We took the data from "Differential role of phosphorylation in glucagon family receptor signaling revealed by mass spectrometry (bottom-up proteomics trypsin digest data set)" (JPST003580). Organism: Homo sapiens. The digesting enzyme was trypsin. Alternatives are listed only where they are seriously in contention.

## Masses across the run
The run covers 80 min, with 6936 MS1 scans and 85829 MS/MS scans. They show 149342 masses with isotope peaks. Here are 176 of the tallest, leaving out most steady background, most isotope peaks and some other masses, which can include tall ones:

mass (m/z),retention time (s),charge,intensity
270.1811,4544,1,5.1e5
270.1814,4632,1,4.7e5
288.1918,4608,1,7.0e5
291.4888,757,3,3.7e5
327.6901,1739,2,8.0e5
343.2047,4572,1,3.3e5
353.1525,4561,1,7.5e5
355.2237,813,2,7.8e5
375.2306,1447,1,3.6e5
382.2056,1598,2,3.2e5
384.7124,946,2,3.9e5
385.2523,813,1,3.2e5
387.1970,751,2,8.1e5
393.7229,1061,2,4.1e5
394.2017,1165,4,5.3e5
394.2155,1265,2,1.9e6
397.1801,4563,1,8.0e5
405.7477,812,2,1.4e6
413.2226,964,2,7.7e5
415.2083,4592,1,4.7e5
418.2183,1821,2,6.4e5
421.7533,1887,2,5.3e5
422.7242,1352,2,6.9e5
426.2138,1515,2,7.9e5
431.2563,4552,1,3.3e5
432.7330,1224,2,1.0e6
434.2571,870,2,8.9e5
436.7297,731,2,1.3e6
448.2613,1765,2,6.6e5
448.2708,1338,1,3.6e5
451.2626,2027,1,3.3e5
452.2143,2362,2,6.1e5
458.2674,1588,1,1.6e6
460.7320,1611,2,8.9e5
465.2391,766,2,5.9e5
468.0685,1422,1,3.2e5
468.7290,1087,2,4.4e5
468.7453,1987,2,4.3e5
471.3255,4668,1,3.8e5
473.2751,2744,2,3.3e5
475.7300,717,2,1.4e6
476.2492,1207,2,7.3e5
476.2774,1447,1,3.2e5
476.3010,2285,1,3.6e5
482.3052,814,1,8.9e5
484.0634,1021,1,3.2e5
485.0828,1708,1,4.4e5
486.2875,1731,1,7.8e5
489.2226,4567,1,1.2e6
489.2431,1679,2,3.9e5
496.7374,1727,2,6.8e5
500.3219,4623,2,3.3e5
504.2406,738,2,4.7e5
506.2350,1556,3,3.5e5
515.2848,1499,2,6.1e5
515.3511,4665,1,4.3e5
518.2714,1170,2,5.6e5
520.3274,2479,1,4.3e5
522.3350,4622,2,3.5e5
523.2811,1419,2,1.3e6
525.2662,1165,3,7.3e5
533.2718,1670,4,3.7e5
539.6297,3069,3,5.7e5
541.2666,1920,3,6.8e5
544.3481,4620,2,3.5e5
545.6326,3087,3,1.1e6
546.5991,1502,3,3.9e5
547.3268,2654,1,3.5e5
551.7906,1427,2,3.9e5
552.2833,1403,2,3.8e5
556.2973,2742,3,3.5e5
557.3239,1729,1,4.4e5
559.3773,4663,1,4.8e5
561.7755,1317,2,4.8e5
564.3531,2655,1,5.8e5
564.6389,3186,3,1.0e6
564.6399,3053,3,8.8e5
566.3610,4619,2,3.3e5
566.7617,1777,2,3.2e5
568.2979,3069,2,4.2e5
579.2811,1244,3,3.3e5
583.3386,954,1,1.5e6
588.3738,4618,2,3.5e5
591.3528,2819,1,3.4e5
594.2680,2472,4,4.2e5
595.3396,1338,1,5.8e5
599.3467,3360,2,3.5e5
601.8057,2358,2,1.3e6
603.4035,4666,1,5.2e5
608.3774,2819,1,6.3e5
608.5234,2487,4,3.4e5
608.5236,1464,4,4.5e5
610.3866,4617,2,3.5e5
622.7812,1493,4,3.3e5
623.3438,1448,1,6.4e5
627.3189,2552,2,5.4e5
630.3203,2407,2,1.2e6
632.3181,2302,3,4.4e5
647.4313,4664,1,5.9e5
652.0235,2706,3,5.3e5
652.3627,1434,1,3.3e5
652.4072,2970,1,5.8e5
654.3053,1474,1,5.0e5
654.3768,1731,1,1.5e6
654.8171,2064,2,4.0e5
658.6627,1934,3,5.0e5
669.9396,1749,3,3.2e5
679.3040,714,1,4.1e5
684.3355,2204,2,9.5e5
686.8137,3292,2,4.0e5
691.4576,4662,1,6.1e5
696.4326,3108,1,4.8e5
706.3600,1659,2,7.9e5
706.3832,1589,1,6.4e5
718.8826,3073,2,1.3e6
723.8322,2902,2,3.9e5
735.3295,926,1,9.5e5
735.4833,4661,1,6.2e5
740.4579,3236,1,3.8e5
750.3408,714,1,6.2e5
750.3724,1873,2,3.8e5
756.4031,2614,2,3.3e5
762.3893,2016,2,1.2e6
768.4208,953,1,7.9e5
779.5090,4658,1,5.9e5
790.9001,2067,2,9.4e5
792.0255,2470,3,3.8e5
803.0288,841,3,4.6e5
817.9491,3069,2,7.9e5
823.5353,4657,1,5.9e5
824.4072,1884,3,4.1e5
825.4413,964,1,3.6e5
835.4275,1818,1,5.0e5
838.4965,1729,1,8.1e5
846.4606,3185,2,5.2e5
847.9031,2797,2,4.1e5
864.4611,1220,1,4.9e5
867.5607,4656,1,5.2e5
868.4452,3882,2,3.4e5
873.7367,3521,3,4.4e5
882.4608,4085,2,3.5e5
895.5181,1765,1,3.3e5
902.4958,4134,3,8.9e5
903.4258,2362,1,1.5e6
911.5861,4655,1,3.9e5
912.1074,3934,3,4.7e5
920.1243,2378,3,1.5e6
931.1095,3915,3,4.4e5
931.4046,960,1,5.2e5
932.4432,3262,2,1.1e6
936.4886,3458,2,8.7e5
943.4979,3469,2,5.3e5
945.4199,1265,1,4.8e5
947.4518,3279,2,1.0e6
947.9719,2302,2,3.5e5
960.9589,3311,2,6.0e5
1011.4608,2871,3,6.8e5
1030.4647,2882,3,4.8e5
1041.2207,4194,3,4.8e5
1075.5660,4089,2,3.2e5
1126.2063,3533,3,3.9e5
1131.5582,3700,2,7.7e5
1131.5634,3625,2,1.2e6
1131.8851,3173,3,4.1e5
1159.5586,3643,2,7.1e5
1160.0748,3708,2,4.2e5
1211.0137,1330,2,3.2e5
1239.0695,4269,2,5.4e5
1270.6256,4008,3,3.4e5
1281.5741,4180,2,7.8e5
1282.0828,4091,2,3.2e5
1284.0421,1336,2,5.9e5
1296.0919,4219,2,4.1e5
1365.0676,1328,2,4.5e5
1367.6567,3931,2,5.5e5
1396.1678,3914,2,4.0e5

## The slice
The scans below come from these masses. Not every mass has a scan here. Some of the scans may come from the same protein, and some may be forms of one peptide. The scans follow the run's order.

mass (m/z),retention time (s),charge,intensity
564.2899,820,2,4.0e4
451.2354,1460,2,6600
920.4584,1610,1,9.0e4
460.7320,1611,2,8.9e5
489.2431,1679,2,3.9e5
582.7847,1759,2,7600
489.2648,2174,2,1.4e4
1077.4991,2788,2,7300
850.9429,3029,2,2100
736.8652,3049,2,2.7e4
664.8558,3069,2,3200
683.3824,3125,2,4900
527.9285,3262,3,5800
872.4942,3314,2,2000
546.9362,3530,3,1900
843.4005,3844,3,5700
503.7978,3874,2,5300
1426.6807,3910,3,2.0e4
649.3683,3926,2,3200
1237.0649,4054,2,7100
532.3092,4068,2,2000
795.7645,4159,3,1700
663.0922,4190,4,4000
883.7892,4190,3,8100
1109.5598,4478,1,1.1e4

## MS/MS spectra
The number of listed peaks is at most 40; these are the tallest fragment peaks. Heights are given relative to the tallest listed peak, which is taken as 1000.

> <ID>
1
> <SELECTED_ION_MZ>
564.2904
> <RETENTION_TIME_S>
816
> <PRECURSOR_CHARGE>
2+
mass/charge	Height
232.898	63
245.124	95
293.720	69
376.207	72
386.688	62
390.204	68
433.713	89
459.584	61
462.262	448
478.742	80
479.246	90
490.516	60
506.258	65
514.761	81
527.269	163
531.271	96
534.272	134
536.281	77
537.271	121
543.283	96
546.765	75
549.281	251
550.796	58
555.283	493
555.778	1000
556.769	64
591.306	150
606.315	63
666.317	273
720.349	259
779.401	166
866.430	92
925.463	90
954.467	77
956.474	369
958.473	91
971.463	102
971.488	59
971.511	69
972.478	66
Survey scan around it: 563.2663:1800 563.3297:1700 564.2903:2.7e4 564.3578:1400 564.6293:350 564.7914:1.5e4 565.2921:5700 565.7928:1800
Annotation: [(462.262, "y4+"), (591.306, "y5+"), (720.349, "y6+"), (537.271, "b5+"), (666.317, "b6+"), (779.401, "b7+"), (390.204, "b7++"), (866.430, "b8+"), (245.124, "y2-NH3+"), (956.474, "y8-NH3+"), (478.742, "y8-NH3++"), (527.269, "y9-NH3++"), (555.283, "prec-H2O++"), (555.778, "prec-NH3++"), (479.246, "y8-NH3++ isotope")]
First choice: GPPREELSSR
Reliability: very strong, 99%

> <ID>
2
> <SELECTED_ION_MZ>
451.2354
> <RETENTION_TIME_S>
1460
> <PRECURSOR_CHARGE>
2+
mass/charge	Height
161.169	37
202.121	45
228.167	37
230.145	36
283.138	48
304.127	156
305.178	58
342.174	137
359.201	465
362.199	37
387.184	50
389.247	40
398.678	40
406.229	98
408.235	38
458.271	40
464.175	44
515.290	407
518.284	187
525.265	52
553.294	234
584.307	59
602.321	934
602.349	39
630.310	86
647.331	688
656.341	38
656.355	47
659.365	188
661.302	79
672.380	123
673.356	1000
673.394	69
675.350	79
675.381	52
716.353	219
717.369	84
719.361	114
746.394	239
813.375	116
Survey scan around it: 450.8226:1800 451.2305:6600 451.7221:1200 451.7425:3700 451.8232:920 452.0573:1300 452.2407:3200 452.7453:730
Annotation: [(359.201, "y3+"), (458.271, "y4+"), (515.290, "y5+"), (602.321, "y6+"), (673.356, "y7+"), (387.184, "b4+"), (342.174, "y3-NH3+"), (584.307, "y6-H2O+"), (525.265, "b6-H2O+")]
First choice: DLASGVPSR
Reliability: very strong, 99%

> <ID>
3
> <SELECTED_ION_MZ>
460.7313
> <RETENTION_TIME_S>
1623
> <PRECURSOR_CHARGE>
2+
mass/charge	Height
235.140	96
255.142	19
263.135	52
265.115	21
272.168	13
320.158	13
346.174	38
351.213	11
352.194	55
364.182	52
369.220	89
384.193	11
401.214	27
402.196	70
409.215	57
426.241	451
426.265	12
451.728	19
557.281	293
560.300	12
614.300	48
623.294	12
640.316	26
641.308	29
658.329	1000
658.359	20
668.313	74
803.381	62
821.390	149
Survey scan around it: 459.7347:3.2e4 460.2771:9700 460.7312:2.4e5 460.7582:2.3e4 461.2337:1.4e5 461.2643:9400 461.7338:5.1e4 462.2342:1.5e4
Annotation: [(272.168, "y2+"), (369.220, "y3+"), (426.241, "y4+"), (557.281, "y5+"), (658.329, "y6+"), (821.390, "y7+"), (263.135, "b2+"), (364.182, "b3+"), (255.142, "y2-NH3+"), (351.213, "y3-H2O+"), (352.194, "y3-NH3+"), (409.215, "y4-NH3+"), (640.316, "y6-H2O+"), (803.381, "y7-H2O+"), (402.196, "y7-H2O++"), (346.174, "b3-H2O+"), (235.140, "a2+"), (451.728, "prec-H2O++"), (265.115, "internal-YT")]
First choice: VYTMGPPR
Reliability: very strong, 99%

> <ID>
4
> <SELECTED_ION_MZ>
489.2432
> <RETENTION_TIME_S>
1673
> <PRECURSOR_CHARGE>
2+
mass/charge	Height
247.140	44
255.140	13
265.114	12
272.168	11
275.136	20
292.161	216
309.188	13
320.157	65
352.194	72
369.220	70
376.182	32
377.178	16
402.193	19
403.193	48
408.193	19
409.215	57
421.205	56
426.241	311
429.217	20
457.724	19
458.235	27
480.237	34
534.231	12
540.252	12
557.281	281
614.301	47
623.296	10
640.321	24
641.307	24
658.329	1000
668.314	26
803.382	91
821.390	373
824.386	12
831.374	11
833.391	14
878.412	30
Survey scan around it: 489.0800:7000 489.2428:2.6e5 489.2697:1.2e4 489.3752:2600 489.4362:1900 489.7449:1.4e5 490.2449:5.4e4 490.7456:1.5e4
Against scan 3, the neutral mass is about 57.02 Da heavier. The peaks in common include scan 3's y2+, y3+, y4+, y5+, y6+ and y7+. Moved by the same mass: that scan's b2+ to 320.157, b3+ to 421.205.
Annotation: [(272.168, "y2+"), (369.220, "y3+"), (426.241, "y4+"), (557.281, "y5+"), (658.329, "y6+"), (821.390, "y7+"), (320.157, "b2+"), (421.205, "b3+"), (255.140, "y2-NH3+"), (352.194, "y3-NH3+"), (409.215, "y4-NH3+"), (540.252, "y5-NH3+"), (640.321, "y6-H2O+"), (641.307, "y6-NH3+"), (402.193, "y7-H2O++"), (403.193, "b3-H2O+"), (534.231, "b4-H2O+"), (292.161, "a2+"), (480.237, "prec-H2O++"), (265.114, "internal-YT")]
First choice: (cam)-VYTMGPPR
Reliability: moderate, 70%

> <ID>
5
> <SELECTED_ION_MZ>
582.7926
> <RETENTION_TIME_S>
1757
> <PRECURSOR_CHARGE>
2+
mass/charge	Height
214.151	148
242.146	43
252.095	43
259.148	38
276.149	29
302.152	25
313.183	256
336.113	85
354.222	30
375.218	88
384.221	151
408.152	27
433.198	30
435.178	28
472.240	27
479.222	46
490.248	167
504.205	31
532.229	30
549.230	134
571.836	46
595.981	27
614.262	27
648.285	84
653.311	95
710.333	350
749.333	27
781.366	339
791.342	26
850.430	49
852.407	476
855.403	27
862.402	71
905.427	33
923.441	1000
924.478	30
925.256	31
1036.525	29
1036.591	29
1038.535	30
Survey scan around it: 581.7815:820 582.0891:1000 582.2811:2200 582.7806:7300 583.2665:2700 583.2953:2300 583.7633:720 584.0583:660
Annotation: [(375.218, "y3+"), (490.248, "y4+"), (653.311, "y5+"), (710.333, "y6+"), (781.366, "y7+"), (852.407, "y8+"), (923.441, "y9+"), (1036.525, "y10+"), (242.146, "b2+"), (313.183, "b3+"), (384.221, "b4+"), (472.240, "y4-H2O+"), (905.427, "y9-H2O+"), (214.151, "a2+")]
First choice: (cam)-ALAAAGYDVEK
Reliability: strong, 85%

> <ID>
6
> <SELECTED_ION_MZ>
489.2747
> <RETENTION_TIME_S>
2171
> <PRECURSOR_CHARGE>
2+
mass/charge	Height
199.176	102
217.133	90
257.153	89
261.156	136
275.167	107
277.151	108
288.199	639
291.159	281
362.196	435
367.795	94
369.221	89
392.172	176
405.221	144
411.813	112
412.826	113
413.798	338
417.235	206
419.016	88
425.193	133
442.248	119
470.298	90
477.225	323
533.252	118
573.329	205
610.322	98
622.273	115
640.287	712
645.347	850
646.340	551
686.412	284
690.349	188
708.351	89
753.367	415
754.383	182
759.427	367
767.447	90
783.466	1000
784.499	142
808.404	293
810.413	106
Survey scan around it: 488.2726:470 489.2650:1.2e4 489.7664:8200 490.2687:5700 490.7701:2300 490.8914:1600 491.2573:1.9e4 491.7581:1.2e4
Annotation: [(288.199, "y2+"), (573.329, "y5+"), (686.412, "y6+"), (783.466, "y7+"), (405.221, "b3+"), (690.349, "b6+")]
First choice: (cam)-HPLLGDLR
Reliability: weak, 60%
Close rivals: H(cam)PLLGDLR, very weak, 30%
The peaks do not settle the modification site.

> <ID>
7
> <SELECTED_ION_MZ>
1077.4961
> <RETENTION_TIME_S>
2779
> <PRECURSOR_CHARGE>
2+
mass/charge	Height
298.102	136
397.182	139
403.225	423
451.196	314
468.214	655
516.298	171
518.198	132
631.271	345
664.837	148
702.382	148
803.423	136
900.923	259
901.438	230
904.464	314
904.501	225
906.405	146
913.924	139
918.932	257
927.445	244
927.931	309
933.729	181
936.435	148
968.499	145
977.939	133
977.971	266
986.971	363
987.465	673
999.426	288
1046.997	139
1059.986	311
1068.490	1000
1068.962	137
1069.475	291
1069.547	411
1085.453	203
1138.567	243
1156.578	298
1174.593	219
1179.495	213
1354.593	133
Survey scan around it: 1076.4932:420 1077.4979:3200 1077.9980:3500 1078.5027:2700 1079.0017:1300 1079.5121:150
Annotation: [(403.225, "y4+"), (516.298, "y5+"), (702.382, "y7+"), (803.423, "y8+"), (904.464, "y9+"), (1174.593, "y12+"), (397.182, "b4+"), (468.214, "b5+"), (631.271, "b6+"), (1179.495, "b11+"), (1156.578, "y12-H2O+"), (906.405, "y18-NH3++"), (451.196, "b5-NH3+"), (1068.490, "prec-H2O++")]
First choice: (cam)-GPNAAYDFSQAATTGELAANK
Reliability: weak, 40%

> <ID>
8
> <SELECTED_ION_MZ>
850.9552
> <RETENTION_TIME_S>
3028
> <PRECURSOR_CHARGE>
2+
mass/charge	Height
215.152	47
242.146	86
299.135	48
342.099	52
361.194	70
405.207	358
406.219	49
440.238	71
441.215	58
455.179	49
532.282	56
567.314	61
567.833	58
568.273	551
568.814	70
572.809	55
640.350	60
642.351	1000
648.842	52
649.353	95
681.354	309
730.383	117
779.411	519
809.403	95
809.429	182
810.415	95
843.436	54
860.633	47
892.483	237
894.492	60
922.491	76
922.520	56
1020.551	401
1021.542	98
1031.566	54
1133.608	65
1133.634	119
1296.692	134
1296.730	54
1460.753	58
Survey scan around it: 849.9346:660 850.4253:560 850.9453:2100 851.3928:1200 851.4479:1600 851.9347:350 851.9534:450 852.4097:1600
Annotation: [(642.351, "y5+"), (779.411, "y6+"), (892.483, "y7+"), (1020.551, "y8+"), (1133.634, "y9+"), (567.314, "y9++"), (1296.692, "y10+"), (648.842, "y10++"), (730.383, "y11++"), (242.146, "b2+"), (405.207, "b3+"), (568.273, "b4+"), (681.354, "b5+"), (809.429, "b6+"), (922.491, "b7+"), (640.350, "y10-NH3++")]
First choice: (cam)-ALYYLQIHPQELR
Reliability: moderate, 75%

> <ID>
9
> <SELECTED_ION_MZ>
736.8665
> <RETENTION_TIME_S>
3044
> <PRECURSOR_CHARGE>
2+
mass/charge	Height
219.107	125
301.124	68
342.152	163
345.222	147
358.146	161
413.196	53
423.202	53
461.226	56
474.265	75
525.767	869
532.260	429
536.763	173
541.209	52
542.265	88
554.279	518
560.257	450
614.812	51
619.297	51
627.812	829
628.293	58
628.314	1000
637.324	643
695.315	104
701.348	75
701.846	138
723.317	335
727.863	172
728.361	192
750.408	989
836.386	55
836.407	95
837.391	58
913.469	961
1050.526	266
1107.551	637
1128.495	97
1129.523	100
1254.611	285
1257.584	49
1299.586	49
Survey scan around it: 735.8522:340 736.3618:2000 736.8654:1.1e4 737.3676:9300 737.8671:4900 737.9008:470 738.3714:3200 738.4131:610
Annotation: [(345.222, "y3+"), (474.265, "y4+"), (637.324, "y5+"), (750.408, "y6+"), (723.317, "b7+"), (836.386, "b8+"), (1128.495, "b10+"), (695.315, "a7+"), (727.863, "prec-H2O++"), (728.361, "prec-H2O++ isotope"), (837.391, "b8+ isotope")]
First choice: EKGYCAALYEGLR
Reliability: weak, 55%

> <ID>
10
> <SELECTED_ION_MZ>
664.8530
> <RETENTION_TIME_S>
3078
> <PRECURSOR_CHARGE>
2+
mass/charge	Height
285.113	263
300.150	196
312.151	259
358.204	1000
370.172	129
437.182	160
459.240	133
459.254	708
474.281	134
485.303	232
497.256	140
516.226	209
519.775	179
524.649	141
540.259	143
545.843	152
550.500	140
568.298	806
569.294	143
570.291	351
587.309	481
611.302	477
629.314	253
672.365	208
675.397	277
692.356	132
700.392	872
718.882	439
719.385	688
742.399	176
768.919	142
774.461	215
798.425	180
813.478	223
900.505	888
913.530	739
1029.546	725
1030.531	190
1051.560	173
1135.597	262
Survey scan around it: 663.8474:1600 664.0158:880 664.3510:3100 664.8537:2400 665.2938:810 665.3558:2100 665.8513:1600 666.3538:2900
Annotation: [(358.204, "y4+"), (459.254, "y5+"), (587.309, "y6+"), (700.392, "y7+"), (813.478, "y8+"), (900.505, "y9+"), (1029.546, "y10+"), (300.150, "b3+"), (516.226, "b5+"), (629.314, "b6+"), (742.399, "b7+"), (569.294, "y6-H2O+"), (570.291, "y6-NH3+"), (611.302, "b6-H2O+")]
First choice: ADLESLLQTPGGK
Reliability: very strong, 99%

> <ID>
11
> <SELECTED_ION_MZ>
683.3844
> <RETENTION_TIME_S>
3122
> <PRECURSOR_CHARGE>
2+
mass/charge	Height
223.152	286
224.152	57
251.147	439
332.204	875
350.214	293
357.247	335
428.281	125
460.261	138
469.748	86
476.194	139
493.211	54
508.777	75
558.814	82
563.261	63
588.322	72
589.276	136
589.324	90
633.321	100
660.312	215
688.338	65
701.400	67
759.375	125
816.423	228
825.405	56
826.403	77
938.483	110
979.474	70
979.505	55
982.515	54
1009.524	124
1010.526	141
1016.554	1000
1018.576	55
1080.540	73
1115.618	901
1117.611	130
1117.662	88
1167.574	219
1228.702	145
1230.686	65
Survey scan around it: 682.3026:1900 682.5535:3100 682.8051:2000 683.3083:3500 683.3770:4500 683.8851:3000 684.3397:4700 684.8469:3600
Annotation: [(357.247, "y3+"), (428.281, "y4+"), (460.261, "y8++"), (1016.554, "y9+"), (508.777, "y9++"), (1115.618, "y10+"), (1228.702, "y11+"), (251.147, "b2+"), (350.214, "b3+"), (825.405, "b7+"), (938.483, "b8+"), (469.748, "b8++"), (1009.524, "b9+"), (332.204, "b3-H2O+"), (660.312, "b6-H2O+"), (223.152, "a2+"), (476.194, "internal-PAC(cam)F"), (589.276, "internal-PAC(cam)FL"), (1010.526, "b9+ isotope")]
First choice: HIVPAC(cam)FLAPLK
Reliability: very strong, 99%

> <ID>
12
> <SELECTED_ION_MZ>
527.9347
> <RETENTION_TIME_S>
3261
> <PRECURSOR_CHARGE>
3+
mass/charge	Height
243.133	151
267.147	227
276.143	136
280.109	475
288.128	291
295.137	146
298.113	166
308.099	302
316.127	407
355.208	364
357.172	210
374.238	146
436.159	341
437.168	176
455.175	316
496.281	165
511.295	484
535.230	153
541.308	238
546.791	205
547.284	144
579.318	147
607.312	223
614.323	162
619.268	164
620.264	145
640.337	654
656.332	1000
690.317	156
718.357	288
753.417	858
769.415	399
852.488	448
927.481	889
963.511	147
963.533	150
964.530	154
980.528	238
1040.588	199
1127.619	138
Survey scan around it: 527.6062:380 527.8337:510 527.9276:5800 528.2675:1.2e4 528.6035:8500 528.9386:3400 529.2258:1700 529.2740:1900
Annotation: [(374.238, "y3+"), (511.295, "y4+"), (640.337, "y5+"), (753.417, "y6+"), (852.488, "y7+"), (1127.619, "y9+"), (295.137, "b2+"), (455.175, "b3+"), (963.533, "y8-NH3+"), (437.168, "b3-H2O+"), (267.147, "a2+"), (436.159, "internal-C(cam)FQ"), (535.230, "internal-C(cam)FQV"), (964.530, "y8-NH3+ isotope")]
First choice: FFC(cam)FQVLEHQVK
Reliability: very strong, 99%

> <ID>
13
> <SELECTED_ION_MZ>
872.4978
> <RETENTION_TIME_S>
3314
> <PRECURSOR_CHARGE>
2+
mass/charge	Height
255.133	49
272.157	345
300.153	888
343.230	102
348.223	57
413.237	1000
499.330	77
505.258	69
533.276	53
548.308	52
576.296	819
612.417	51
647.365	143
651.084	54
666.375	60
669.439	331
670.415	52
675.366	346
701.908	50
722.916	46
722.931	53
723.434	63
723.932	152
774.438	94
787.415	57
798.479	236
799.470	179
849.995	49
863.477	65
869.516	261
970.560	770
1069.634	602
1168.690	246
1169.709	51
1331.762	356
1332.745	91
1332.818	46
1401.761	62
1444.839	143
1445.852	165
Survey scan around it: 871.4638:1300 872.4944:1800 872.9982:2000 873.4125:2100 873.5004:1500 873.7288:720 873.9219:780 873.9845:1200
Annotation: [(343.230, "y3+"), (499.330, "y4+"), (612.417, "y5+"), (669.439, "y6+"), (798.479, "y7+"), (869.516, "y8+"), (970.560, "y9+"), (1069.634, "y10+"), (1168.690, "y11+"), (1331.762, "y12+"), (666.375, "y12++"), (1444.839, "y13+"), (722.931, "y13++"), (300.153, "b2+"), (413.237, "b3+"), (576.296, "b4+"), (675.366, "b5+"), (774.438, "b6+"), (1401.761, "b12+"), (272.157, "a2+"), (863.477, "prec-H2O++"), (505.258, "internal-EIYV"), (723.434, "y13++ isotope"), (1445.852, "y13+ isotope")]
First choice: (cam)-LEIYVVTAEGLRPVK
Reliability: moderate, 75%

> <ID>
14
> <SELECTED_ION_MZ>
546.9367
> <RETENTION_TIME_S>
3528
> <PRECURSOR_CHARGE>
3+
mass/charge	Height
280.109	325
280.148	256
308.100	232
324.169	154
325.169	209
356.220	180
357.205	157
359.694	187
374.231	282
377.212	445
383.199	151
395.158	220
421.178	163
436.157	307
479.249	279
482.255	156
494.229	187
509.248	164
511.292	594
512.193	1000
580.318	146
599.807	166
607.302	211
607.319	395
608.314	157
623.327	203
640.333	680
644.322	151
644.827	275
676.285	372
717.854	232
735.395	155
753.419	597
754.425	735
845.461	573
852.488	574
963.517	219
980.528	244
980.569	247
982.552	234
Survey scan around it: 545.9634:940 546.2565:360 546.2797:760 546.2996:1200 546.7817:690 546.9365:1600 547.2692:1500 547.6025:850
Relative to scan 12, this peptide measures about 57.01 Da heavier. The peaks in common include scan 12's y3+, y4+, y5+, y6+ and y7+. Shifted by that mass: that scan's b3+ to 512.193.
Annotation: [(374.231, "y3+"), (511.292, "y4+"), (640.333, "y5+"), (753.419, "y6+"), (377.212, "y6++"), (852.488, "y7+"), (980.528, "y8+"), (644.322, "y10++"), (717.854, "y11++"), (512.193, "b3+"), (357.205, "y3-NH3+"), (735.395, "y6-H2O+"), (963.517, "y8-NH3+"), (482.255, "y8-NH3++"), (324.169, "a2+"), (280.109, "internal-FC(cam)-CO"), (308.100, "internal-FC(cam)"), (436.157, "internal-C(cam)FQ"), (494.229, "internal-EHQV")]
First choice: (cam)-FFC(cam)FQVLEHQVK
Reliability: strong, 90%

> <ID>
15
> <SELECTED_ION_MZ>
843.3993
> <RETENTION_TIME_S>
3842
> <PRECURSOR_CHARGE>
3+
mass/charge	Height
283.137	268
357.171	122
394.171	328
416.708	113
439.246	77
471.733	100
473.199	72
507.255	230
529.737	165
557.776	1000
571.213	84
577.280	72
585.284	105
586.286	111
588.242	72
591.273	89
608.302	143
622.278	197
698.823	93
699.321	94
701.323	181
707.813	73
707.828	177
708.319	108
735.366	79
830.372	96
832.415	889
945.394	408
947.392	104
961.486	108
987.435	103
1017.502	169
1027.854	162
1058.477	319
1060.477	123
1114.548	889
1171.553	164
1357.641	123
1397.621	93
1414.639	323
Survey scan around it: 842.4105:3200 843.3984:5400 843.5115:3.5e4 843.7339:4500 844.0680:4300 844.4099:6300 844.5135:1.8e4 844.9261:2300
Annotation: [(1114.548, "y9+"), (557.776, "y9++"), (1357.641, "y11+"), (1058.477, "b9+"), (1171.553, "b10+"), (1414.639, "b12+"), (1397.621, "b12-NH3+")]
First choice: ILEAIENDC(cam)IQDFM(ox)FHGIHLP
Reliability: weak, 45%

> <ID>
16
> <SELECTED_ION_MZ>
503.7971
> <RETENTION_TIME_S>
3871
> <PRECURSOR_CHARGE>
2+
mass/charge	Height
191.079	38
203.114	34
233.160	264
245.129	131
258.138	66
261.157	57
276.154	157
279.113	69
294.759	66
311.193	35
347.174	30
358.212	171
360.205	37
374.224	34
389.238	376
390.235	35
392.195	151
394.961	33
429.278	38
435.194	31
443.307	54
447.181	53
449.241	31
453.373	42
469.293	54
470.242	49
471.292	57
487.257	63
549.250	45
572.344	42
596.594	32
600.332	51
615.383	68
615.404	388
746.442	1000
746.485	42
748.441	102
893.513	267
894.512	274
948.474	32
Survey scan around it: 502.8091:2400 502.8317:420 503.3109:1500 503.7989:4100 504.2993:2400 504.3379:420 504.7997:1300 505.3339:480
Annotation: [(276.154, "y2+"), (389.238, "y3+"), (615.404, "y5+"), (746.442, "y6+"), (893.513, "y7+"), (261.157, "b2+"), (392.195, "b3+"), (233.160, "a2+"), (245.129, "internal-ML"), (279.113, "internal-FM"), (358.212, "internal-MLL"), (894.512, "y7+ isotope")]
First choice: LFMLLLEK
Reliability: strong, 95%

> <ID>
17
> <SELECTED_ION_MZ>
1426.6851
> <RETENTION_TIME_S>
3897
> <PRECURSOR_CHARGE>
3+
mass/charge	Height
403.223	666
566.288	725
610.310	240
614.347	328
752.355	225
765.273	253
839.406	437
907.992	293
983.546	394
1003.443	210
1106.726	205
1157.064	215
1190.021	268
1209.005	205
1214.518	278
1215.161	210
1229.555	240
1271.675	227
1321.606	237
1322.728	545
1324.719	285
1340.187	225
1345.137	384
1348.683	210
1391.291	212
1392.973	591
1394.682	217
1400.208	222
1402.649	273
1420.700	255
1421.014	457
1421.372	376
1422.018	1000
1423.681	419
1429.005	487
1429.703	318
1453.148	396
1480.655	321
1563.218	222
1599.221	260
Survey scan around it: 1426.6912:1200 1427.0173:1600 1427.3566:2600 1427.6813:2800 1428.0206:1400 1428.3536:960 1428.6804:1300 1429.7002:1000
Annotation: no assignments
First choice: no confident match

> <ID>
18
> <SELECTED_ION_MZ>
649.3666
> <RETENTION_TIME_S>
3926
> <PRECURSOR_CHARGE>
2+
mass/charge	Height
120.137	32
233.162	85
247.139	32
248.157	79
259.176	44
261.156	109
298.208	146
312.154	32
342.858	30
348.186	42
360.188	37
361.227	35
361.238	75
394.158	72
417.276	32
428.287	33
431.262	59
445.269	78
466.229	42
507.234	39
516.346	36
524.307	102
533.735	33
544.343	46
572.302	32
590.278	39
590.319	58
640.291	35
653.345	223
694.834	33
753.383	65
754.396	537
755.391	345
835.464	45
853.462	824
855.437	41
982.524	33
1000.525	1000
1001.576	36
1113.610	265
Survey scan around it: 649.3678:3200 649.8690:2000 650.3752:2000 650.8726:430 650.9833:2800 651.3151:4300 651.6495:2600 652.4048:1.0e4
Annotation: [(248.157, "y2+"), (361.238, "y3+"), (524.307, "y4+"), (653.345, "y5+"), (754.396, "y6+"), (853.462, "y7+"), (1000.525, "y8+"), (1113.610, "y9+"), (298.208, "b3+"), (445.269, "b4+"), (544.343, "b5+"), (835.464, "y7-H2O+"), (982.524, "y8-H2O+"), (516.346, "a5+"), (233.162, "internal-LF-CO"), (261.156, "internal-LF"), (348.186, "internal-FVT"), (394.158, "internal-TEY")]
First choice: ALLFVTEYLTK
Reliability: very strong, 99%

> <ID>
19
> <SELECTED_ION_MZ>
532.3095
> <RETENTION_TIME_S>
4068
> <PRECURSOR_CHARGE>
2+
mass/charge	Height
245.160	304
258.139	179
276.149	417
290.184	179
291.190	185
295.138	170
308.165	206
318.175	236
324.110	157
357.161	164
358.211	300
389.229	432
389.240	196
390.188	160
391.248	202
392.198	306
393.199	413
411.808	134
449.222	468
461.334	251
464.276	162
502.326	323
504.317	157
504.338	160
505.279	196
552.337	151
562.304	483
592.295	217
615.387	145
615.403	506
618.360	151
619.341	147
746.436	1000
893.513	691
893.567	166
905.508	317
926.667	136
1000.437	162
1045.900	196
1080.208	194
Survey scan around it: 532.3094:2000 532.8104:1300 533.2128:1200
Compared with scan 16, the neutral mass is about 57.02 Da heavier. Recurring here: scan 16's y3+, y5+, y6+ and y7+. Shifted by that mass: that scan's b2+ to 318.175, b3+ to 449.222.
Annotation: [(389.240, "y3+"), (502.326, "y4+"), (615.403, "y5+"), (746.436, "y6+"), (893.513, "y7+"), (318.175, "b2+"), (449.222, "b3+"), (562.304, "b4+"), (290.184, "a2+"), (392.198, "internal-FML"), (505.279, "internal-FMLL")]
First choice: (cam)-LFMLLLEK
Reliability: strong, 90%

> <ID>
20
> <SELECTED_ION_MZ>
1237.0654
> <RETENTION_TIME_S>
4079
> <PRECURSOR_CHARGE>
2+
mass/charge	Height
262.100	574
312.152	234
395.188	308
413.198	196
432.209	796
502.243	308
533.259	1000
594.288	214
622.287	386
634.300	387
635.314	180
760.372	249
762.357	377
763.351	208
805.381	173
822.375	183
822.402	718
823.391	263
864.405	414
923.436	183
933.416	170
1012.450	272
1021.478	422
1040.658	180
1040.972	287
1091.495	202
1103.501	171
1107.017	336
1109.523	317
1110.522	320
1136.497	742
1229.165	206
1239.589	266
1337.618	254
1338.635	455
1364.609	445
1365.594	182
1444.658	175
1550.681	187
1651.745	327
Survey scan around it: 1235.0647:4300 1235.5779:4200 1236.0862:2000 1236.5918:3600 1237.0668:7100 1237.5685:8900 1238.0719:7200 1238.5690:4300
Annotation: [(262.100, "y2+"), (432.209, "y4+"), (533.259, "y5+"), (634.300, "y6+"), (762.357, "y7+"), (1021.478, "y10+"), (1136.497, "y11+"), (1364.609, "y13+"), (1550.681, "y14+"), (1651.745, "y15+"), (622.287, "b5+"), (822.402, "b7+"), (923.436, "b8+"), (1109.523, "b9+"), (1337.618, "b11+"), (1091.495, "b9-H2O+"), (594.288, "a5+"), (312.152, "internal-PDV"), (413.198, "internal-PDVT"), (1110.522, "b9+ isotope")]
First choice: YFPDVTVTWEVDGTTQTTGIEN
Reliability: very strong, 99%

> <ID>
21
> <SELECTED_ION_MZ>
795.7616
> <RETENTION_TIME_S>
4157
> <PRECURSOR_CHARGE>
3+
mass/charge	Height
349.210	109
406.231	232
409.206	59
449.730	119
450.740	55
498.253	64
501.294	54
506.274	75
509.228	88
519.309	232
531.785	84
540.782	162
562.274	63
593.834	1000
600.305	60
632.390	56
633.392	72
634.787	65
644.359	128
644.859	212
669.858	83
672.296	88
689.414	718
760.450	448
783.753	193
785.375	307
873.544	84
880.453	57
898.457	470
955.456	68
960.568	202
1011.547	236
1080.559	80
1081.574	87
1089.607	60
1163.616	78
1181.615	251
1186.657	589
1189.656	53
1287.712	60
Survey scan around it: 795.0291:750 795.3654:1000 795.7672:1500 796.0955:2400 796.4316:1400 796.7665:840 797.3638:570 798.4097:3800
Annotation: [(349.210, "y3+"), (406.231, "y4+"), (519.309, "y5+"), (632.390, "y6+"), (689.414, "y7+"), (760.450, "y8+"), (873.544, "y9+"), (960.568, "y10+"), (1089.607, "y11+"), (1186.657, "y12+"), (593.834, "y12++"), (1287.712, "y13+"), (644.359, "y13++"), (509.228, "b4+"), (672.296, "b5+"), (785.375, "b6+"), (898.457, "b7+"), (449.730, "b7++"), (1011.547, "b8+"), (506.274, "b8++"), (600.305, "b10++"), (501.294, "y5-H2O+"), (880.453, "b7-H2O+"), (1080.559, "b9-H2O+"), (540.782, "b9-H2O++"), (1181.615, "b10-H2O+"), (498.253, "internal-PESLA")]
First choice: EEHLYILISTPESLAGILGTTK
Reliability: very strong, 99%

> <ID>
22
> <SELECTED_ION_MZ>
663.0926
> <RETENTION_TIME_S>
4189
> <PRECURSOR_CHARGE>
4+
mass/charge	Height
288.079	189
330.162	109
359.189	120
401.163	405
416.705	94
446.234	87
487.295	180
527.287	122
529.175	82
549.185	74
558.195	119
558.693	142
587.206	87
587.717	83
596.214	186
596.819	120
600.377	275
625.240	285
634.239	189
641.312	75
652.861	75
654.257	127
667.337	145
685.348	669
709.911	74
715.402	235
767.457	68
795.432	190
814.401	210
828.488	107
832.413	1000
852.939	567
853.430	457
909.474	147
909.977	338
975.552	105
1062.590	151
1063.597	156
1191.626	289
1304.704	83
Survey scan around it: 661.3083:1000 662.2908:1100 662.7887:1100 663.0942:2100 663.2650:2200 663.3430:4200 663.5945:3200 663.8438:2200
Annotation: [(487.295, "y4+"), (600.377, "y5+"), (715.402, "y6+"), (828.488, "y7+"), (975.552, "y8+"), (1062.590, "y9+"), (1191.626, "y10+"), (1304.704, "y11+"), (652.861, "y11++"), (795.432, "y14++"), (852.939, "y15++"), (909.474, "y16++"), (359.189, "b3+"), (527.287, "b5+"), (685.348, "b7+"), (832.413, "b8+"), (416.705, "b8++"), (667.337, "b7-H2O+"), (814.401, "b8-H2O+"), (288.079, "internal-DGD"), (330.162, "internal-IES"), (401.163, "internal-IDGD"), (1063.597, "y9+ isotope")]
First choice: KTEPATGFIDGDLIESFLDISRPK
Reliability: very strong, 99%

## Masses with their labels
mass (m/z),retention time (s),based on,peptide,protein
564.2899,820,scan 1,GPPREELSSR,-
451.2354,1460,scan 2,DLASGVPSR,-
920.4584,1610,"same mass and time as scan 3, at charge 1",VYTMGPPR,-
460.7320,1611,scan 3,VYTMGPPR,-
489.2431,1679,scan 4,(cam)-VYTMGPPR (uncertain),-
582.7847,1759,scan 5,(cam)-ALAAAGYDVEK,H1-2 (or a close relative)
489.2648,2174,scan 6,(cam)-HPLLGDLR (site uncertain),MAGED1
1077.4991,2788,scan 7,(cam)-GPNAAYDFSQAATTGELAANK (only a guess),"MAGED1, if the peptide is right"
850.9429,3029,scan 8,(cam)-ALYYLQIHPQELR (uncertain),"DDB1, if the peptide is right"
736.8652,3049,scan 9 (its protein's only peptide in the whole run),EKGYCAALYEGLR (uncertain),"GGNBP2, if the peptide is right (rests on one peptide)"
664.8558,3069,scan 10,ADLESLLQTPGGK,NCAPG2
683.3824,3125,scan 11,HIVPAC(cam)FLAPLK,XPOT
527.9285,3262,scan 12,FFC(cam)FQVLEHQVK,XPOT
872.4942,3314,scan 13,(cam)-LEIYVVTAEGLRPVK (uncertain),"DDB1, if the peptide is right"
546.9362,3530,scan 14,(cam)-FFC(cam)FQVLEHQVK,XPOT
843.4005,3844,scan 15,ILEAIENDC(cam)IQDFM(ox)FHGIHLP (only a guess),"NCAPG2, if the peptide is right"
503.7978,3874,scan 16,LFMLLLEK,DDB1
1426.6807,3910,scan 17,unknown,-
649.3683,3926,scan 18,ALLFVTEYLTK,XPOT
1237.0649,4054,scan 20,YFPDVTVTWEVDGTTQTTGIEN,-
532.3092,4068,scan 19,(cam)-LFMLLLEK,DDB1
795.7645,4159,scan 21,EEHLYILISTPESLAGILGTTK,MAGED1
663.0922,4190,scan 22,KTEPATGFIDGDLIESFLDISRPK,DDB1
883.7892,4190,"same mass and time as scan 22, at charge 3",KTEPATGFIDGDLIESFLDISRPK,DDB1
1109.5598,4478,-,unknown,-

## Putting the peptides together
- Scans 6 and 21: 2 peptides of Melanoma-associated antigen D1 (MAGED1, Q9Y5V3). These scans cover residues 534-555 and 597-604 of its 778 residues. Scan 7 may belong here too.
- Scans 11, 12, 14 and 18: 3 peptides of Exportin-T (XPOT, O43592). These scans cover residues 54-65, 110-120 and 872-883 of its 962 residues.
- Scans 16, 19 and 22: 2 peptides of DNA damage-binding protein 1 (DDB1, Q16531). These scans cover residues 280-287 and 1081-1104 of its 1140 residues. Scans 8 and 13 may belong here too.